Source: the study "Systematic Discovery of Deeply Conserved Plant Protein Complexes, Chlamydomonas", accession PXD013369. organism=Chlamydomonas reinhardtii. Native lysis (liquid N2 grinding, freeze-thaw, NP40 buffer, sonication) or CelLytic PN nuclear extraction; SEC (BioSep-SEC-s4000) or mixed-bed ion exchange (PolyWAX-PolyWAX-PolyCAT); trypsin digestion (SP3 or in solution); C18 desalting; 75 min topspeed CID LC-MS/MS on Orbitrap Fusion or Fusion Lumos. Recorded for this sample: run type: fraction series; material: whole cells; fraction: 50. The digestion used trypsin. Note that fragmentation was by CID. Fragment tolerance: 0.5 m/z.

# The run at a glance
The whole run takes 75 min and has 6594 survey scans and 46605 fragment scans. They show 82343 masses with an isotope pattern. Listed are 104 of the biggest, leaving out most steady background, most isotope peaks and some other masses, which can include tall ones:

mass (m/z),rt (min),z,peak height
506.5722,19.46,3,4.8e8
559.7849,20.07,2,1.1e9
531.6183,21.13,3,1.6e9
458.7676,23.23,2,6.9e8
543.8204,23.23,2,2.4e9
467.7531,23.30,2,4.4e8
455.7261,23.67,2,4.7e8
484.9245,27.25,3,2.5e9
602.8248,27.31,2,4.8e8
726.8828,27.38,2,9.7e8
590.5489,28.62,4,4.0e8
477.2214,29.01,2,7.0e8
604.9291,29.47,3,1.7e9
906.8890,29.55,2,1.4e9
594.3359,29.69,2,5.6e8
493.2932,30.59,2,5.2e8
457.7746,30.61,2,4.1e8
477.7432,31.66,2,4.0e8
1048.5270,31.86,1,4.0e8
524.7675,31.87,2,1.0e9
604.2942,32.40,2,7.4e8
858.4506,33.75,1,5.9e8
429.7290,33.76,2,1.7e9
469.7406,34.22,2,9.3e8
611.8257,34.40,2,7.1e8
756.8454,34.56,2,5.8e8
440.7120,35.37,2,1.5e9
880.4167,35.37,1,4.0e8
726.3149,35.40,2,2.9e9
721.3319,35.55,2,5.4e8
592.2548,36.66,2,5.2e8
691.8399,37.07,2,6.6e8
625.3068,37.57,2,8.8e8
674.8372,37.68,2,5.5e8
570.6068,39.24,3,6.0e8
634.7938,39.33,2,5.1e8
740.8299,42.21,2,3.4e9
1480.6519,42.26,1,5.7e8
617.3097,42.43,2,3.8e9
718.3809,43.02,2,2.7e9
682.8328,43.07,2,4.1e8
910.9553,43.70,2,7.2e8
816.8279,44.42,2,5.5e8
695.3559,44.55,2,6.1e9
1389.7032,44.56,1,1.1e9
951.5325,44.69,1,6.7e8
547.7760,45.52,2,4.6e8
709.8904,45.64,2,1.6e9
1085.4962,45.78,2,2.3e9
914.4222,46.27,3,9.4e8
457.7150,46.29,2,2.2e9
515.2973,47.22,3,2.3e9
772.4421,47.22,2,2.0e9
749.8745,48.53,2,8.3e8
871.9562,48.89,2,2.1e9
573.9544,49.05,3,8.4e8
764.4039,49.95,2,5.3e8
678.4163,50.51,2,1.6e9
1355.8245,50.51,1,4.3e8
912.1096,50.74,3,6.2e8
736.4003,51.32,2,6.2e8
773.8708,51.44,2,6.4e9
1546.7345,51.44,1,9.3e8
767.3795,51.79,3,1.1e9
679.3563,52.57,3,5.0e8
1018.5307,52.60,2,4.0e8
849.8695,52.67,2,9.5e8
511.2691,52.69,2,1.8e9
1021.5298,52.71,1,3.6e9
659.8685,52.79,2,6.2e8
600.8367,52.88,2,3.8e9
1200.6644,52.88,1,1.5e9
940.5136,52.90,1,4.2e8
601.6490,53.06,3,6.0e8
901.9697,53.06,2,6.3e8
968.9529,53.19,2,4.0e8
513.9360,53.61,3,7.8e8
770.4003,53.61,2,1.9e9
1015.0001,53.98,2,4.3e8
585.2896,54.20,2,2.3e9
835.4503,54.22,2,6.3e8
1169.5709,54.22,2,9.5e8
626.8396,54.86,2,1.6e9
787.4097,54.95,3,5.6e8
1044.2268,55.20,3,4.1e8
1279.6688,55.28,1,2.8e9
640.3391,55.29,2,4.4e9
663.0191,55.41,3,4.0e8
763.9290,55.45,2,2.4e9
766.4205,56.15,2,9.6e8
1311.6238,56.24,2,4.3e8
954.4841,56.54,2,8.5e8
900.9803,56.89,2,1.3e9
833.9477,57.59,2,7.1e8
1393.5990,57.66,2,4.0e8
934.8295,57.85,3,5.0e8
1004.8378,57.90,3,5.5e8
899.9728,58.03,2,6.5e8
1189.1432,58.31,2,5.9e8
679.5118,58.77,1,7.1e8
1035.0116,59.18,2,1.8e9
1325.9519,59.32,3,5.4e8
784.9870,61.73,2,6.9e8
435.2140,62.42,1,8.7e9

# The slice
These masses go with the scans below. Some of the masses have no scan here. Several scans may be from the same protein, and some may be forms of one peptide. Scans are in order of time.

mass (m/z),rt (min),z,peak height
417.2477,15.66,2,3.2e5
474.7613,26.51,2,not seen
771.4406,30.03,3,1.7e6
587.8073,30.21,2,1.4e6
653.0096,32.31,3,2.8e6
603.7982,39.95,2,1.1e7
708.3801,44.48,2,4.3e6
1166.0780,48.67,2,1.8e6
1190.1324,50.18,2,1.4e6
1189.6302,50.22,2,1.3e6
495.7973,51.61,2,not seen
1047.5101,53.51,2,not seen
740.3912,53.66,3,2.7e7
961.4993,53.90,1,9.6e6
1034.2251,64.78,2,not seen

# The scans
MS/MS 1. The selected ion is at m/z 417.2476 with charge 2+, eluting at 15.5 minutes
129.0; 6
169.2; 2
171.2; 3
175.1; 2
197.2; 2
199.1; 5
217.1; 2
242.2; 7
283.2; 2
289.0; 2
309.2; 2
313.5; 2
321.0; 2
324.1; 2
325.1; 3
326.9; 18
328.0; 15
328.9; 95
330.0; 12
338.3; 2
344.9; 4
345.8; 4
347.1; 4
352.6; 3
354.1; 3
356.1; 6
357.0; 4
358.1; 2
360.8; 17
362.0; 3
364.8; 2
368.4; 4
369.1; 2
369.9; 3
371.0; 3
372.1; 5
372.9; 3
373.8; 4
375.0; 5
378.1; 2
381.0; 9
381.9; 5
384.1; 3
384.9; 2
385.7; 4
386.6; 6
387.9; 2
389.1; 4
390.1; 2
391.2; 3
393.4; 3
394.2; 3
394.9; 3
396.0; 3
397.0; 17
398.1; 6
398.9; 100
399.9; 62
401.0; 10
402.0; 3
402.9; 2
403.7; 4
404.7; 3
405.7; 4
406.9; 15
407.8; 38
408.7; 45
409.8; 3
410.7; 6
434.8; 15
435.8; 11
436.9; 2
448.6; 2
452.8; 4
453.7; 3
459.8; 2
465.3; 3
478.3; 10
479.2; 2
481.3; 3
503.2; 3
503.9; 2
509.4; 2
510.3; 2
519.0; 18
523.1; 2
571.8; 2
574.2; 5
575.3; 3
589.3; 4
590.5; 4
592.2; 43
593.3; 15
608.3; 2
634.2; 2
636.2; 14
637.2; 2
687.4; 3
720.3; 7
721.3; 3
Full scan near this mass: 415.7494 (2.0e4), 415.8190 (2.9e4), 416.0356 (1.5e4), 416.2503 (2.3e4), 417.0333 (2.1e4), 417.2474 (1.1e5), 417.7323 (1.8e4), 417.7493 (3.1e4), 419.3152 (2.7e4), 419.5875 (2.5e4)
What each peak is: {"478.3": "y(4)", "592.2": "y(5) +N", "356.1": "b(3) +QLN", "574.2": "b(5) +AF", "407.8": "precursor-H2O++", "479.2": "y(4) 13C", "593.3": "y(5) 13C"}
First choice: QLNAFLK
Certainty: 0.35

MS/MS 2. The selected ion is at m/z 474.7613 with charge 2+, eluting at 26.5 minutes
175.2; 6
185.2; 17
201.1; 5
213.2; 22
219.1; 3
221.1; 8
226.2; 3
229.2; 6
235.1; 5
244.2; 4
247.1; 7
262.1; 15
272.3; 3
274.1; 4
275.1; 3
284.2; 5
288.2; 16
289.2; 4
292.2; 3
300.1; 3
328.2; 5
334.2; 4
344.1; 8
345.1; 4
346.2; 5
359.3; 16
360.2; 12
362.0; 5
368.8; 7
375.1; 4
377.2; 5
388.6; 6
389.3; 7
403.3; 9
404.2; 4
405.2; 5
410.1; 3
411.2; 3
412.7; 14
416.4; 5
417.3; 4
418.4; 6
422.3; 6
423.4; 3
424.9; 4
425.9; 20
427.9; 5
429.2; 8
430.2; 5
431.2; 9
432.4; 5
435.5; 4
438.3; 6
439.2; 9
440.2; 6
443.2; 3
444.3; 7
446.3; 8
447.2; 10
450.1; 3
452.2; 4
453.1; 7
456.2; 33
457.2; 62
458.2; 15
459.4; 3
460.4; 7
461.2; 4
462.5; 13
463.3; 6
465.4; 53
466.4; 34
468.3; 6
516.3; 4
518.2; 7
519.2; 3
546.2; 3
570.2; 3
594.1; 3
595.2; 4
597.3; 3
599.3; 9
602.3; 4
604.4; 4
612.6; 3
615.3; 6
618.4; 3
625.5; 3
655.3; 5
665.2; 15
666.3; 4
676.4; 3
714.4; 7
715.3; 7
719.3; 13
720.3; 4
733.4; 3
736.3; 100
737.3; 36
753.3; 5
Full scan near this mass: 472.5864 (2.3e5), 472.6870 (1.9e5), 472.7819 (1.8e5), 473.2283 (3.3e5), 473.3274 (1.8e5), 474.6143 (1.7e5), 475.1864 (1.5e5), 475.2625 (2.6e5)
What each peak is: nothing assigned
First choice: none found

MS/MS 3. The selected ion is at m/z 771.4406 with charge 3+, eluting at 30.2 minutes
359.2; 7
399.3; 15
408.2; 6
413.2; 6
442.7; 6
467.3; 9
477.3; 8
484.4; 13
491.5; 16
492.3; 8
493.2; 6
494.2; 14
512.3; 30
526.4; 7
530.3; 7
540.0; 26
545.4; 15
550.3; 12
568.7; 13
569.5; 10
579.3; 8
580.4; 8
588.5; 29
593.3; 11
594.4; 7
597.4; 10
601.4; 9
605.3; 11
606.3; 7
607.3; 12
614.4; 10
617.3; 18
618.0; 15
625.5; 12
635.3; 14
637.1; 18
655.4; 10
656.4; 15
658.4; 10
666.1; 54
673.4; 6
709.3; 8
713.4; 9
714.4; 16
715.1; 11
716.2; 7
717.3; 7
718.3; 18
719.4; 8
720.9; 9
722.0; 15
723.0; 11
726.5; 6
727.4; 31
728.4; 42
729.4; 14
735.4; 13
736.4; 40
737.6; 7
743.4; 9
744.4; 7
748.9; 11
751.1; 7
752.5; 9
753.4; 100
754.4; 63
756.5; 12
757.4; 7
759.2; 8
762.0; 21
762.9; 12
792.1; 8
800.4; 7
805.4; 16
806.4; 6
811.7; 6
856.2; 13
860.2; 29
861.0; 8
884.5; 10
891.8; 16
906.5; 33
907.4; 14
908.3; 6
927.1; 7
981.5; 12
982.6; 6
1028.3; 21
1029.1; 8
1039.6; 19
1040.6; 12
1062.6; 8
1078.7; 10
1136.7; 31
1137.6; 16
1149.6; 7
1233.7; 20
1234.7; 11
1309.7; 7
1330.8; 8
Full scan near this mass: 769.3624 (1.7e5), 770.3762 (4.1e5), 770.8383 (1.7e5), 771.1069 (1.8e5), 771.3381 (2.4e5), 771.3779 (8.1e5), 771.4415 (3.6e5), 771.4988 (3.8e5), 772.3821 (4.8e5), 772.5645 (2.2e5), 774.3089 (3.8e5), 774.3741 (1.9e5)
What each peak is: {"530.3": "y(6)", "601.4": "y(7) +A", "800.4": "y(9) +AQ", "1039.6": "y(12) +PAA", "1136.7": "y(13) +P", "568.7": "y(13)++", "1233.7": "y(14) +P", "617.3": "y(14)++", "1330.8": "y(15) +P", "666.1": "y(15)++", "714.4": "y(16)++ +P", "811.7": "y(18)++ +PP", "860.2": "y(19)++ +P", "1028.3": "y(23)++", "728.4": "y(24)+++ +K", "593.3": "b(6)", "884.5": "b(9) +PPP", "981.5": "b(10) +P", "491.5": "b(10)++", "1078.7": "b(11) +P", "540.0": "b(11)++", "588.5": "b(12)++ +P", "637.1": "b(13)++ +P", "720.9": "b(15)++ +PA", "756.5": "b(16)++ +A", "792.1": "b(17)++ +A", "856.2": "b(18)++ +Q", "891.8": "b(19)++ +A", "927.1": "b(20)++ +A", "512.3": "y(6)-H2O", "673.4": "b(7)-NH3", "982.6": "b(10) 13C", "1040.6": "y(12) 13C", "1137.6": "y(13) 13C", "1234.7": "y(14) 13C"}
First choice: KKPAPAPPPPPPPPAAAQAAAAAAR isolated at M+1
Certainty: 0.99

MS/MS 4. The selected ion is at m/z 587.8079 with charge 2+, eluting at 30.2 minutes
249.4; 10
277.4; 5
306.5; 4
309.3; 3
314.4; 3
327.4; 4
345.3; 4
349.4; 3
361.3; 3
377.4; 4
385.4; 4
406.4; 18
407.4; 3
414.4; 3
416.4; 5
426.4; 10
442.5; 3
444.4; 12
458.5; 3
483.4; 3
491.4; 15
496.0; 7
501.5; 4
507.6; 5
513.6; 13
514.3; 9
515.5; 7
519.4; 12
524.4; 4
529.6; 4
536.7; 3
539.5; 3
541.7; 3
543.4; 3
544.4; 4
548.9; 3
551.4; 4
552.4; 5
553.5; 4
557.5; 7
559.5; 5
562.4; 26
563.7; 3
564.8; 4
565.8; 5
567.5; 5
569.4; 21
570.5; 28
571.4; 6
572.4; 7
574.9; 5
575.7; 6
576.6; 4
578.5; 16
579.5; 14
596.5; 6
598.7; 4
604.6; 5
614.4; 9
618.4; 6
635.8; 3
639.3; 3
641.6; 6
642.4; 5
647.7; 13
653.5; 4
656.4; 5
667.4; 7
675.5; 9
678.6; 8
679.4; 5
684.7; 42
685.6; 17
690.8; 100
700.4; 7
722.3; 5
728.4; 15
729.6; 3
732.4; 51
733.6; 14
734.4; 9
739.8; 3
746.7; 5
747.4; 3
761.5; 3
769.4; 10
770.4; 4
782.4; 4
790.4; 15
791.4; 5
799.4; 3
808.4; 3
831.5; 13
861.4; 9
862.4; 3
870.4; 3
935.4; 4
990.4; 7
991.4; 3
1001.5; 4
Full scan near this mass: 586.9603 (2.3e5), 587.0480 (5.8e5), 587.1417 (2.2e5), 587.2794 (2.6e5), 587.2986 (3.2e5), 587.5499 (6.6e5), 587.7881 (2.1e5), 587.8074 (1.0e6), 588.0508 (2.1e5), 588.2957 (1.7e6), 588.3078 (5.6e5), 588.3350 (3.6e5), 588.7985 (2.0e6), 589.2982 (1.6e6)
What each peak is: {"349.4": "y(3) +SSR", "406.4": "y(4) +G", "519.4": "y(5) +L", "618.4": "y(6) +V", "790.4": "y(8) +GD", "861.4": "y(9) +A", "314.4": "b(3) +LAE", "385.4": "b(4) +A", "557.5": "b(6) +GD", "656.4": "b(7) +V", "769.4": "b(8) +L", "407.4": "y(4) 13C", "770.4": "b(8) 13C", "791.4": "y(8) 13C", "862.4": "y(9) 13C"}
First choice: LAEAGDVLGSSR
Certainty: 0.90

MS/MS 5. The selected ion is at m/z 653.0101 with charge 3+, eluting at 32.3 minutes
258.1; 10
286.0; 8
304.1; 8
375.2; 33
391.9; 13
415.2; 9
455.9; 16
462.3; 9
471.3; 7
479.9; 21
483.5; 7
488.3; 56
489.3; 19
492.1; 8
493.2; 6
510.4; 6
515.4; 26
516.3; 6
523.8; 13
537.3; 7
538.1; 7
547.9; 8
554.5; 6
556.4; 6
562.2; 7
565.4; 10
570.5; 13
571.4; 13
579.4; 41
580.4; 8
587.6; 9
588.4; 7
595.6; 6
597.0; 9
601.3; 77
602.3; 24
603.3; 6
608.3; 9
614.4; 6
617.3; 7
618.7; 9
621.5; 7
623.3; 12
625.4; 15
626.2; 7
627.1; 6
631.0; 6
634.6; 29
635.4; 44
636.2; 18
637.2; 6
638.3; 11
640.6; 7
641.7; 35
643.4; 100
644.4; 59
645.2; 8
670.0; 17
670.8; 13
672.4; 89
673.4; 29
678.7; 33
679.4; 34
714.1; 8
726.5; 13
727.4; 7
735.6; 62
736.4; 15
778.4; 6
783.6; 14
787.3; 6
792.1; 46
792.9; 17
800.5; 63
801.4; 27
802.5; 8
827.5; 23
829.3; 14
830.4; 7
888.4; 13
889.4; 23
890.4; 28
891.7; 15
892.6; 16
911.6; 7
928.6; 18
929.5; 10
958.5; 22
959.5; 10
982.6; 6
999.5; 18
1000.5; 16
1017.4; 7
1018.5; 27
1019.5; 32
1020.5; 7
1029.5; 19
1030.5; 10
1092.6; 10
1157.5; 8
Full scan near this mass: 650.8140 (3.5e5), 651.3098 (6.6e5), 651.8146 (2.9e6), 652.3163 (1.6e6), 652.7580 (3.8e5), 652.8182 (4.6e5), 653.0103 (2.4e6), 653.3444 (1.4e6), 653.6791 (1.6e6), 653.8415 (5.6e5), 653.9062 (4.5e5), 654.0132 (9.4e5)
What each peak is: {"304.1": "y(2) +ER", "375.2": "y(3) +A", "488.3": "y(4) +L", "601.3": "y(5) +L", "672.4": "y(6) +A", "800.5": "y(7) +Q", "928.6": "y(8) +Q", "999.5": "y(9) +A", "258.1": "b(4)++", "829.3": "b(6) +QW", "415.2": "b(6)++", "958.5": "b(7) +E", "479.9": "b(7)++", "1029.5": "b(8) +A", "1157.5": "b(9) +Q", "579.4": "b(9)++", "643.4": "b(10)++ +Q", "678.7": "b(11)++ +A", "735.6": "b(12)++ +L", "792.1": "b(13)++ +L", "827.5": "b(14)++ +A", "670.0": "b(11)-H2O++", "726.5": "b(12)-H2O++", "515.4": "b(8)++ or b(4)", "489.3": "y(4) 13C", "602.3": "y(5) 13C", "673.4": "y(6) 13C", "801.4": "y(7) 13C", "830.4": "b(6) 13C", "929.5": "y(8) 13C", "959.5": "b(7) 13C", "1030.5": "b(8) 13C"}
First choice: KKEEQWEAQQALLAER
Certainty: 0.99

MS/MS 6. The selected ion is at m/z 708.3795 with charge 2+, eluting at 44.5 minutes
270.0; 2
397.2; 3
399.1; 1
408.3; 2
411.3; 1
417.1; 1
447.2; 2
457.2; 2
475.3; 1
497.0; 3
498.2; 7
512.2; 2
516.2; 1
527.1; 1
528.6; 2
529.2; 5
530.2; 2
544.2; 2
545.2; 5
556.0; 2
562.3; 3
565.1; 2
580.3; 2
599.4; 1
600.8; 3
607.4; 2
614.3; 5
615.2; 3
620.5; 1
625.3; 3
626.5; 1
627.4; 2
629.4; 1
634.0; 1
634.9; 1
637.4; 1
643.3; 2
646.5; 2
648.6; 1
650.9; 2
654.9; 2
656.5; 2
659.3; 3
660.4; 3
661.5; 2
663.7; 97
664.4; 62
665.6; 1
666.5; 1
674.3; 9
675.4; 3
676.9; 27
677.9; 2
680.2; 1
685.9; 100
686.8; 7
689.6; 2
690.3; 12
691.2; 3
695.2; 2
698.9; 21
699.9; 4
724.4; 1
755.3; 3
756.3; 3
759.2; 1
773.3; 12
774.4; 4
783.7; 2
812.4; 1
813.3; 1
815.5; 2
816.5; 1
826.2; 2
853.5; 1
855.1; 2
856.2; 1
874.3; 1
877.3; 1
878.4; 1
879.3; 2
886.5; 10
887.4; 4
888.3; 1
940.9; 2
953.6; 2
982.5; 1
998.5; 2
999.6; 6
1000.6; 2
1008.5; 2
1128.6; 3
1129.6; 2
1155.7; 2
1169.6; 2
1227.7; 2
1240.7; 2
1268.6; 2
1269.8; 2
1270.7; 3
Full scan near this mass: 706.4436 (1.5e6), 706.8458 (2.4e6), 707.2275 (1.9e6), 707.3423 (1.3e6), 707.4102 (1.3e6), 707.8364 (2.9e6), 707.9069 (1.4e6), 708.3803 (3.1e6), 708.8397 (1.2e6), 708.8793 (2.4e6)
What each peak is: {"545.2": "y(4)", "674.3": "y(5) +E", "773.3": "y(6) +V", "886.5": "y(7) +L", "999.6": "y(8) +L", "1128.6": "y(9) +E", "614.3": "y(10)++ +V", "530.2": "b(5)", "643.3": "b(6) +L", "1008.5": "b(9) +VEH", "1155.7": "b(10) +F", "1269.8": "b(11) +N", "755.3": "y(6)-H2O", "512.2": "b(5)-H2O", "625.3": "b(6)-H2O", "626.5": "b(6)-H2O 13C", "675.4": "y(5) 13C", "774.4": "y(6) 13C", "887.4": "y(7) 13C", "1000.6": "y(8) 13C", "1129.6": "y(9) 13C"}
First choice: TSVELLVEHFNK
Certainty: 0.99

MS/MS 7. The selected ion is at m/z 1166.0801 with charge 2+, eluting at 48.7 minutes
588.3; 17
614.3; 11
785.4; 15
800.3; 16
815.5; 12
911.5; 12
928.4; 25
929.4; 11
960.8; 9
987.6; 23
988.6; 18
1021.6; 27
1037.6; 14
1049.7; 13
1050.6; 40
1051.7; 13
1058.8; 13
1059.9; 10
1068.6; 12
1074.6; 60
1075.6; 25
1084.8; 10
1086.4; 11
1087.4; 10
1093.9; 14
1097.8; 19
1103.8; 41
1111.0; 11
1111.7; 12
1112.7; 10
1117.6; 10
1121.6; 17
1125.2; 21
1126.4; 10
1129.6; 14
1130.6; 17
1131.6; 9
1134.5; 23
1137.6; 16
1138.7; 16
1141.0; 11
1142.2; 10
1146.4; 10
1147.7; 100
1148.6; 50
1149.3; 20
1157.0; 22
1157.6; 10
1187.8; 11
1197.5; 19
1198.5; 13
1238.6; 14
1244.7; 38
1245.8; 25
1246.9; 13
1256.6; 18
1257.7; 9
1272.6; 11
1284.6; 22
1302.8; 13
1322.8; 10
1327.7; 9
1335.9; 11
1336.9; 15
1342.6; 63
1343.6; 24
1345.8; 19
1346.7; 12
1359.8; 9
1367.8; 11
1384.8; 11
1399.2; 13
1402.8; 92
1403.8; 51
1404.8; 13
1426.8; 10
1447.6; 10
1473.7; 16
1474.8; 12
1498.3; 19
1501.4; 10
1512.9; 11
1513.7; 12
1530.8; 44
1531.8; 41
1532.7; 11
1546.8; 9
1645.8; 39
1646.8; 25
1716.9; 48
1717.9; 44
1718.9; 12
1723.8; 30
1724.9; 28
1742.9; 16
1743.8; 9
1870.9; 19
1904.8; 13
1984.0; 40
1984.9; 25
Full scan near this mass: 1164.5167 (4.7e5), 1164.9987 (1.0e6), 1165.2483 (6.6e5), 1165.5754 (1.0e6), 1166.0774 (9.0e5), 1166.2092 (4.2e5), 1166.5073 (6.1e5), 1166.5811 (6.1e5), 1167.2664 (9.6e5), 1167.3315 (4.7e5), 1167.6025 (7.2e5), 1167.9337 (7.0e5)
What each peak is: {"588.3": "y(6)", "815.5": "y(8) +QV", "987.6": "y(10) +GD", "1074.6": "y(11) +S", "1187.8": "y(12) +L", "1244.7": "y(13) +G", "1345.8": "y(14) +T", "1402.8": "y(15) +G", "1473.7": "y(16) +A", "1530.8": "y(17) +G", "1645.8": "y(18) +D", "1716.9": "y(19) +A", "1058.8": "y(23)++", "614.3": "b(6)", "800.3": "b(8) +AD", "928.4": "b(10) +GA", "1086.4": "b(12) +GT", "1256.6": "b(14) +GL", "1742.9": "b(19)", "1327.7": "y(14)-H2O", "1384.8": "y(15)-H2O", "911.5": "b(10)-NH3", "1068.6": "b(12)-H2O", "1238.6": "b(14)-H2O", "929.4": "b(10) 13C", "988.6": "y(10) 13C", "1075.6": "y(11) 13C", "1245.8": "y(13) 13C", "1257.7": "b(14) 13C", "1346.7": "y(14) 13C", "1403.8": "y(15) 13C", "1474.8": "y(16) 13C", "1531.8": "y(17) 13C", "1646.8": "y(18) 13C", "1717.9": "y(19) 13C", "1743.8": "b(19) 13C"}
First choice: VDANDVADGAGTGLSGDQVSAALVK isolated at M+1
Certainty: 0.99

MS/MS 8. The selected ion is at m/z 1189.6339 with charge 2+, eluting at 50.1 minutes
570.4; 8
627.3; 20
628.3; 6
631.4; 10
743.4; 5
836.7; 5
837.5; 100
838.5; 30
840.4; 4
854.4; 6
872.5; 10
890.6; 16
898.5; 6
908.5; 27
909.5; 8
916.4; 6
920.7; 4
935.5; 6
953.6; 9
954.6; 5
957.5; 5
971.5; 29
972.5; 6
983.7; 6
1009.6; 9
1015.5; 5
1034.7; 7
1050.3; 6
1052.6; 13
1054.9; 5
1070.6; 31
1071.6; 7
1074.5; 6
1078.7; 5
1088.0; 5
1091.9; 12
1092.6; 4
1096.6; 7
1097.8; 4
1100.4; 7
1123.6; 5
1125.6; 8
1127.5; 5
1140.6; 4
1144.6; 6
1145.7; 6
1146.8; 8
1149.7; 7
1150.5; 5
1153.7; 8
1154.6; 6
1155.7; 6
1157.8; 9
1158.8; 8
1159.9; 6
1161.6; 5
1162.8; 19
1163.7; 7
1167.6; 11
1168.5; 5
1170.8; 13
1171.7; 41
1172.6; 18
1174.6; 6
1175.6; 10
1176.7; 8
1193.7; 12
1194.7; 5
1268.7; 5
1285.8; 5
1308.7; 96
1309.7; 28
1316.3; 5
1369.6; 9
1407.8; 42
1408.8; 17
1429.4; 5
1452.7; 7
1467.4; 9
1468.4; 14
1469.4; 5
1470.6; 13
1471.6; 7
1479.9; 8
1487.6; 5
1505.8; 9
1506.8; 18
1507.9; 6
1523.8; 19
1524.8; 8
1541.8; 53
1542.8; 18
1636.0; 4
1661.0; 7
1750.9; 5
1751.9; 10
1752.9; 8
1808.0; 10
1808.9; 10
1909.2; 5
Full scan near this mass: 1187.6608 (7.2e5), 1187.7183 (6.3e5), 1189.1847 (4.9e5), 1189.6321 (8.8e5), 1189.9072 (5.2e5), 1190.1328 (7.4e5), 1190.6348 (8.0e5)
What each peak is: {"570.4": "y(5)", "627.3": "y(6) +G", "837.5": "y(8) +PL", "908.5": "y(9) +A", "1009.6": "y(10) +T", "1096.6": "y(11) +S", "1193.7": "y(12) +P", "1308.7": "y(13) +D", "1407.8": "y(14) +V", "1506.8": "y(15) +V", "1636.0": "y(16) +E", "1750.9": "y(17) +D", "1808.0": "y(18) +G", "743.4": "b(8)", "872.5": "b(9) +E", "971.5": "b(10) +V", "1070.6": "b(11) +V", "1369.6": "b(14) +DPS", "1470.6": "b(15) +T", "1541.8": "b(16) +A", "1751.9": "b(18) +PL", "890.6": "y(9)-H2O", "1175.6": "y(12)-H2O", "854.4": "b(9)-H2O", "953.6": "b(10)-H2O", "1052.6": "b(11)-H2O", "1167.6": "b(12)-H2O", "1452.7": "b(15)-H2O", "1523.8": "b(16)-H2O", "838.5": "y(8) 13C", "909.5": "y(9) 13C", "954.6": "b(10)-H2O 13C", "972.5": "b(10) 13C", "1071.6": "b(11) 13C", "1097.8": "y(11) 13C", "1168.5": "b(12)-H2O 13C", "1194.7": "y(12) 13C", "1309.7": "y(13) 13C", "1408.8": "y(14) 13C", "1471.6": "b(15) 13C", "1507.9": "y(15) 13C", "1524.8": "b(16)-H2O 13C", "1542.8": "b(16) 13C", "1752.9": "b(18) 13C"}
First choice: VAVLSTGDEVVDPSTAPLGPGQIR
Certainty: 0.99

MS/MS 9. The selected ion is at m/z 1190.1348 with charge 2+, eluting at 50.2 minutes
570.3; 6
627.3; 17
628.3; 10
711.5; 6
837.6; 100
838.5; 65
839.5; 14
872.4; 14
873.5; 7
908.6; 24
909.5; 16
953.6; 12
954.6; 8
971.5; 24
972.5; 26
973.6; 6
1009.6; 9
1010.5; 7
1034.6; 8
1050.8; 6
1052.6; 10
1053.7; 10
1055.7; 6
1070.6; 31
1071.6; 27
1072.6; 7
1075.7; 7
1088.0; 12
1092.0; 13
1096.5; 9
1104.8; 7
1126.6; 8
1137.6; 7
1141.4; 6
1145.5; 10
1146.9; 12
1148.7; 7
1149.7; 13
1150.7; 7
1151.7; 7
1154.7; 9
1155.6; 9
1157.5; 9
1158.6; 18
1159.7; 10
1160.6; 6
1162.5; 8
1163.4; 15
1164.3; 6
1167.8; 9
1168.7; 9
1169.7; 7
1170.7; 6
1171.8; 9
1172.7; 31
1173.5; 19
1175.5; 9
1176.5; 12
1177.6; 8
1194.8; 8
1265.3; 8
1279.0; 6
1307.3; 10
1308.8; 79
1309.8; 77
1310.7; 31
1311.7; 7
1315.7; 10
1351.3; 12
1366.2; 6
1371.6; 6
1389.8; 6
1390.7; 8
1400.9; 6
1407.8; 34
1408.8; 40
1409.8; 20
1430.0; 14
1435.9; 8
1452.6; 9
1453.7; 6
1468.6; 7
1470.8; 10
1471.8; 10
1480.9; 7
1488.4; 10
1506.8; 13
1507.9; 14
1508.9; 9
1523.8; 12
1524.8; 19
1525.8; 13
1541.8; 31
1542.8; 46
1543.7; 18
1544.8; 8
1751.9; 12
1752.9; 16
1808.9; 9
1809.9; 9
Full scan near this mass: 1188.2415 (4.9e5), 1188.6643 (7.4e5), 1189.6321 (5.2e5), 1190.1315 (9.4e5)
What each peak is: {"570.3": "y(5)", "627.3": "y(6) +G", "837.6": "y(8) +PL", "908.6": "y(9) +A", "1009.6": "y(10) +T", "1096.5": "y(11) +S", "1308.8": "y(13) +DP", "1407.8": "y(14) +V", "1506.8": "y(15) +V", "1104.8": "y(22)++", "872.4": "b(9)", "971.5": "b(10) +V", "1070.6": "b(11) +V", "1470.8": "b(15)", "1541.8": "b(16) +A", "1751.9": "b(18) +PL", "1808.9": "b(19) +G", "1389.8": "y(14)-H2O", "1390.7": "y(14)-NH3", "953.6": "b(10)-H2O", "1052.6": "b(11)-H2O", "1523.8": "b(16)-H2O", "838.5": "y(8) 13C", "873.5": "b(9) 13C", "909.5": "y(9) 13C", "954.6": "b(10)-H2O 13C", "1010.5": "y(10) 13C", "1071.6": "b(11) 13C", "1309.8": "y(13) 13C", "1471.8": "b(15) 13C", "1507.9": "y(15) 13C", "1809.9": "b(19) 13C"}
First choice: VAVLSTGDEVVDPSTAPLGPGQIR isolated at M+1
Certainty: 0.99

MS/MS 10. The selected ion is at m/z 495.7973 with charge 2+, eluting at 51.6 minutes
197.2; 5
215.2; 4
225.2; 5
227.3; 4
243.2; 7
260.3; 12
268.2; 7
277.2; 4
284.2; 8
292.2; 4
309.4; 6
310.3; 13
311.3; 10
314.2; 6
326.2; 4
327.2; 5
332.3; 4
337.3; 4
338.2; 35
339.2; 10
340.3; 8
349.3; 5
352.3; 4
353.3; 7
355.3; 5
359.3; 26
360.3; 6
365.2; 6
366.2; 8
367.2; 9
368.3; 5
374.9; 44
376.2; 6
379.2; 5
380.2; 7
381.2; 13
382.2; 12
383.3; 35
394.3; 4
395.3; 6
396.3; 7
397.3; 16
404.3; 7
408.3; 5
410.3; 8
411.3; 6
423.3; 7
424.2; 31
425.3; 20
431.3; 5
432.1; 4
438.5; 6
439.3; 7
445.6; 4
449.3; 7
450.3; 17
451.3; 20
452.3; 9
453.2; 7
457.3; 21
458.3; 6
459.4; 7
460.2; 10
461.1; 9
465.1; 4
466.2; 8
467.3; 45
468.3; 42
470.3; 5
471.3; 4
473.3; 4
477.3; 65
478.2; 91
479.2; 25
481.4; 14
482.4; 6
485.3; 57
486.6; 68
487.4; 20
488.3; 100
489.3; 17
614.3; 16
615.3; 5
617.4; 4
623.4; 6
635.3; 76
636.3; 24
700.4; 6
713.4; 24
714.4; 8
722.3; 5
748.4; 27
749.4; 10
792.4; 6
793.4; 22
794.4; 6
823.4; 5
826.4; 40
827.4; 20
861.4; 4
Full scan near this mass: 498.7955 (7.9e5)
What each peak is: {"260.3": "y(2) +IK", "359.3": "y(3) +V", "488.3": "y(4) +E", "635.3": "y(5) +F", "748.4": "y(6) +L", "374.9": "y(6)++", "470.3": "y(4)-H2O", "617.4": "y(5)-H2O", "338.2": "b(3)-H2O", "485.3": "b(4)-H2O", "614.3": "b(5)-H2O", "713.4": "b(6)-H2O", "826.4": "b(7)-H2O", "215.2": "a(2)", "486.6": "precursor-H2O++", "360.3": "y(3) 13C", "489.3": "y(4) 13C", "615.3": "b(5)-H2O 13C", "636.3": "y(5) 13C", "714.4": "b(6)-H2O 13C", "749.4": "y(6) 13C", "827.4": "b(7)-H2O 13C"}
First choice: ELLFEVIK
Certainty: 0.99

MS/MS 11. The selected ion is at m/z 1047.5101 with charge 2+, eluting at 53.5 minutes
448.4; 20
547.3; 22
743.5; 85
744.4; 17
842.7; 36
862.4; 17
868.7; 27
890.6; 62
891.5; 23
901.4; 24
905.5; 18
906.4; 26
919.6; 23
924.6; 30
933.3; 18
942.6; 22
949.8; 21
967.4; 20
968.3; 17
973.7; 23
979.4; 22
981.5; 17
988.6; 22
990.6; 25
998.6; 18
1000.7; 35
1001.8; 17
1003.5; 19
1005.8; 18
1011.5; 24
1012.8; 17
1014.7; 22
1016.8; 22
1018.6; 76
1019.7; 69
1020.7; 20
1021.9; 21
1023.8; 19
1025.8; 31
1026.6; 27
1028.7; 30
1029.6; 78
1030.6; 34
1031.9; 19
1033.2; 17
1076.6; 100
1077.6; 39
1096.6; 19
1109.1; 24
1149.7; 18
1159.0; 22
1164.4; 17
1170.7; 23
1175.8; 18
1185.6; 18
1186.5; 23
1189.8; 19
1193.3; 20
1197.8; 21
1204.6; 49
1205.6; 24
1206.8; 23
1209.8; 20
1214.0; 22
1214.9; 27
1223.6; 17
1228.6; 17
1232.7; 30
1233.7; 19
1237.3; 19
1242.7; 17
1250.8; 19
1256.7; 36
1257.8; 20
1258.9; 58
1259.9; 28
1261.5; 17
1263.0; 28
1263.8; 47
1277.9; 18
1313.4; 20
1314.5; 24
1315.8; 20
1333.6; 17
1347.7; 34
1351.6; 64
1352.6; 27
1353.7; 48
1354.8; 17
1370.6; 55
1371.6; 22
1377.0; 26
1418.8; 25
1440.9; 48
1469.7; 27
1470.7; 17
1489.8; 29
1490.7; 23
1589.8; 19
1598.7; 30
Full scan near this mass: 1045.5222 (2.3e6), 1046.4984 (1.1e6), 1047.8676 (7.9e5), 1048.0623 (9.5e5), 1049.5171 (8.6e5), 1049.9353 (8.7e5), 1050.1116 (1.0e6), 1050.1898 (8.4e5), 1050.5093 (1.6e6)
What each peak is: {"448.4": "y(4)", "547.3": "y(5) +V", "743.5": "y(7) +PV", "890.6": "y(8) +F", "1076.6": "y(10) +GE", "1175.8": "y(11) +V", "1232.7": "y(12) +G", "1347.7": "y(13) +D", "1418.8": "y(14) +A", "1489.8": "y(15) +A", "862.4": "b(9)", "919.6": "b(10) +G", "1018.6": "b(11) +V", "1204.6": "b(13) +GE", "1351.6": "b(14) +F", "901.4": "b(10)-H2O", "1186.5": "b(13)-H2O", "1333.6": "b(14)-H2O", "744.4": "y(7) 13C", "891.5": "y(8) 13C", "1077.6": "y(10) 13C", "1205.6": "b(13) 13C", "1233.7": "y(12) 13C", "1352.6": "b(14) 13C", "1490.7": "y(15) 13C"}
First choice: DGYAVVAADGVGEFPVVGESR
Certainty: 0.99

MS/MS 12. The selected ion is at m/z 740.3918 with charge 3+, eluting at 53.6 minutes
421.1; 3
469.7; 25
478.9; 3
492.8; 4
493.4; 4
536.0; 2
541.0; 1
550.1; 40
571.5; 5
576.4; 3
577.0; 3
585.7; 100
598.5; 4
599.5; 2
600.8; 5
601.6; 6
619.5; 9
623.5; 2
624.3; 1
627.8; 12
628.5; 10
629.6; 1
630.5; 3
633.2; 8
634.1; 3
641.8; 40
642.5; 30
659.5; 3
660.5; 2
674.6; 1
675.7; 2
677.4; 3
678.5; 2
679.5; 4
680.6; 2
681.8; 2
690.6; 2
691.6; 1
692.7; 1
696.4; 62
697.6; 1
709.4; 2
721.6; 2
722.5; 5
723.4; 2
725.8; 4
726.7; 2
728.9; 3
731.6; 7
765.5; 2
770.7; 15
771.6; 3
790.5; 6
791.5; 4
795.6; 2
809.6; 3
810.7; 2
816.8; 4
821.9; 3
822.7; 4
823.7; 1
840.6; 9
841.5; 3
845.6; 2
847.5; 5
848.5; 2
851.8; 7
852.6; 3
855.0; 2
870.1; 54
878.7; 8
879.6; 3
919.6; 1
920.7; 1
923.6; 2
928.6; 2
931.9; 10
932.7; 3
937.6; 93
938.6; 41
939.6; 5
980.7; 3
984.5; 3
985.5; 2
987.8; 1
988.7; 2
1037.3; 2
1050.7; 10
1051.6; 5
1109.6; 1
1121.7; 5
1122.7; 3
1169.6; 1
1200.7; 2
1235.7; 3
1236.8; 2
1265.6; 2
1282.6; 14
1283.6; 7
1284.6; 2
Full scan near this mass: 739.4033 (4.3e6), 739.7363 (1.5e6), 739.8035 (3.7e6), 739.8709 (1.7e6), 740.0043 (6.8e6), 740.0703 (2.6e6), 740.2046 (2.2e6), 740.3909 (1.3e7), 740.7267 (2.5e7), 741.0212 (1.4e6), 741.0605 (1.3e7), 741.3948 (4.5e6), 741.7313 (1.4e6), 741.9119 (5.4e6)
What each peak is: nothing assigned
First choice: unassigned

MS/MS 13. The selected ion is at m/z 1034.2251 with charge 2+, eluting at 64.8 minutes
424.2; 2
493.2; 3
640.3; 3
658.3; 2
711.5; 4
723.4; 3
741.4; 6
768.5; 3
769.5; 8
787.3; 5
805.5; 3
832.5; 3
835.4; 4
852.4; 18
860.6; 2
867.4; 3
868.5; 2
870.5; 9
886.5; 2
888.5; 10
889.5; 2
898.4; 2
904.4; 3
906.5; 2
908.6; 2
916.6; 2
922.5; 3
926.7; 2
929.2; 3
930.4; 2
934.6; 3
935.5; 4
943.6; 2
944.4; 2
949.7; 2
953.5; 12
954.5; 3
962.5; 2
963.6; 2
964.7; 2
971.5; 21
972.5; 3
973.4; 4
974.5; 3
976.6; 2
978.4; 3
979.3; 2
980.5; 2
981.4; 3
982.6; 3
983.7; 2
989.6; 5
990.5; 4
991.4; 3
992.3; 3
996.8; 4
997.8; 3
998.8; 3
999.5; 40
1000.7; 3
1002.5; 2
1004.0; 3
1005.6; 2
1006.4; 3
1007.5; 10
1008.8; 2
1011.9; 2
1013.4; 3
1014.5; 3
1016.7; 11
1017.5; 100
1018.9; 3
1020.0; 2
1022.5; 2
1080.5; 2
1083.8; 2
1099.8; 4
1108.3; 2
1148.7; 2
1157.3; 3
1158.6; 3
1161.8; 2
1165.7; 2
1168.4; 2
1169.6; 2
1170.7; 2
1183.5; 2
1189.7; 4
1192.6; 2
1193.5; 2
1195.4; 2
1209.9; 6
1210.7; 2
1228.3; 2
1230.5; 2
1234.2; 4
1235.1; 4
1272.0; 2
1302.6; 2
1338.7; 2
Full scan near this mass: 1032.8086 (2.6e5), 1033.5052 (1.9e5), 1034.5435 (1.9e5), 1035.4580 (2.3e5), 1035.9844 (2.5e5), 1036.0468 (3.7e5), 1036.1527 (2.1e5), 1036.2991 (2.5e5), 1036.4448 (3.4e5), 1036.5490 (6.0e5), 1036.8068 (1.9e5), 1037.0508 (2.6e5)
What each peak is: nothing assigned
First choice: no peptide assigned

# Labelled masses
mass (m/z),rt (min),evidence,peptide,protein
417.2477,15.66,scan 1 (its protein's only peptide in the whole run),QLNAFLK (only a guess),"Uncharacterized 341.7 kDa protein in psbD-psbC intergenic region (Q32065), if the peptide is right (rests on one peptide)"
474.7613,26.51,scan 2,unlabelled,-
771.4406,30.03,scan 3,KKPAPAPPPPPPPPAAAQAAAAAAR isolated at M+1,Uncharacterized protein (A0A2K3E2J7)
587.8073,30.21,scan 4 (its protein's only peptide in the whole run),LAEAGDVLGSSR,Spermatogenesis-associated protein 20-like TRX domain-containing protein (A0A2K3DJW1) (rests on one peptide)
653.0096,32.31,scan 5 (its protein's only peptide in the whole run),KKEEQWEAQQALLAER,Uncharacterized protein (A0A2K3E2Q4) (rests on one peptide)
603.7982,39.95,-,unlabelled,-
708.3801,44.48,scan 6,TSVELLVEHFNK,Uncharacterized protein (A0A2K3E2J7)
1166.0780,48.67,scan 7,VDANDVADGAGTGLSGDQVSAALVK isolated at M+1,Uncharacterized protein (A0A2K3E2J7)
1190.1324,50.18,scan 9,VAVLSTGDEVVDPSTAPLGPGQIR isolated at M+1,Molybdopterin biosynthesis protein CNX1 (A0A2K3DB71)
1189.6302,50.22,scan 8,VAVLSTGDEVVDPSTAPLGPGQIR,Molybdopterin biosynthesis protein CNX1 (A0A2K3DB71)
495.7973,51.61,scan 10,ELLFEVIK,Uncharacterized protein (A0A2K3E2J7)
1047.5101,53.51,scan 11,DGYAVVAADGVGEFPVVGESR,Molybdopterin biosynthesis protein CNX1 (A0A2K3DB71)
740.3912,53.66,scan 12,unlabelled,-
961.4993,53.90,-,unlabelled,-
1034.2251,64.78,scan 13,unlabelled,-

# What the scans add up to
- Scans 3, 6, 7 and 10: 4 peptides of Uncharacterized protein (CHLRE_02g105450v5, A0A2K3E2J7). These scans cover residues 58-82, 115-122, 313-337 and 386-397 of its 471 residues.
- Scans 8, 9 and 11: 2 peptides of Molybdopterin biosynthesis protein CNX1 (CHLRE_10g451400v5, A0A2K3DB71). These scans cover residues 59-79 and 184-207 of its 478 residues.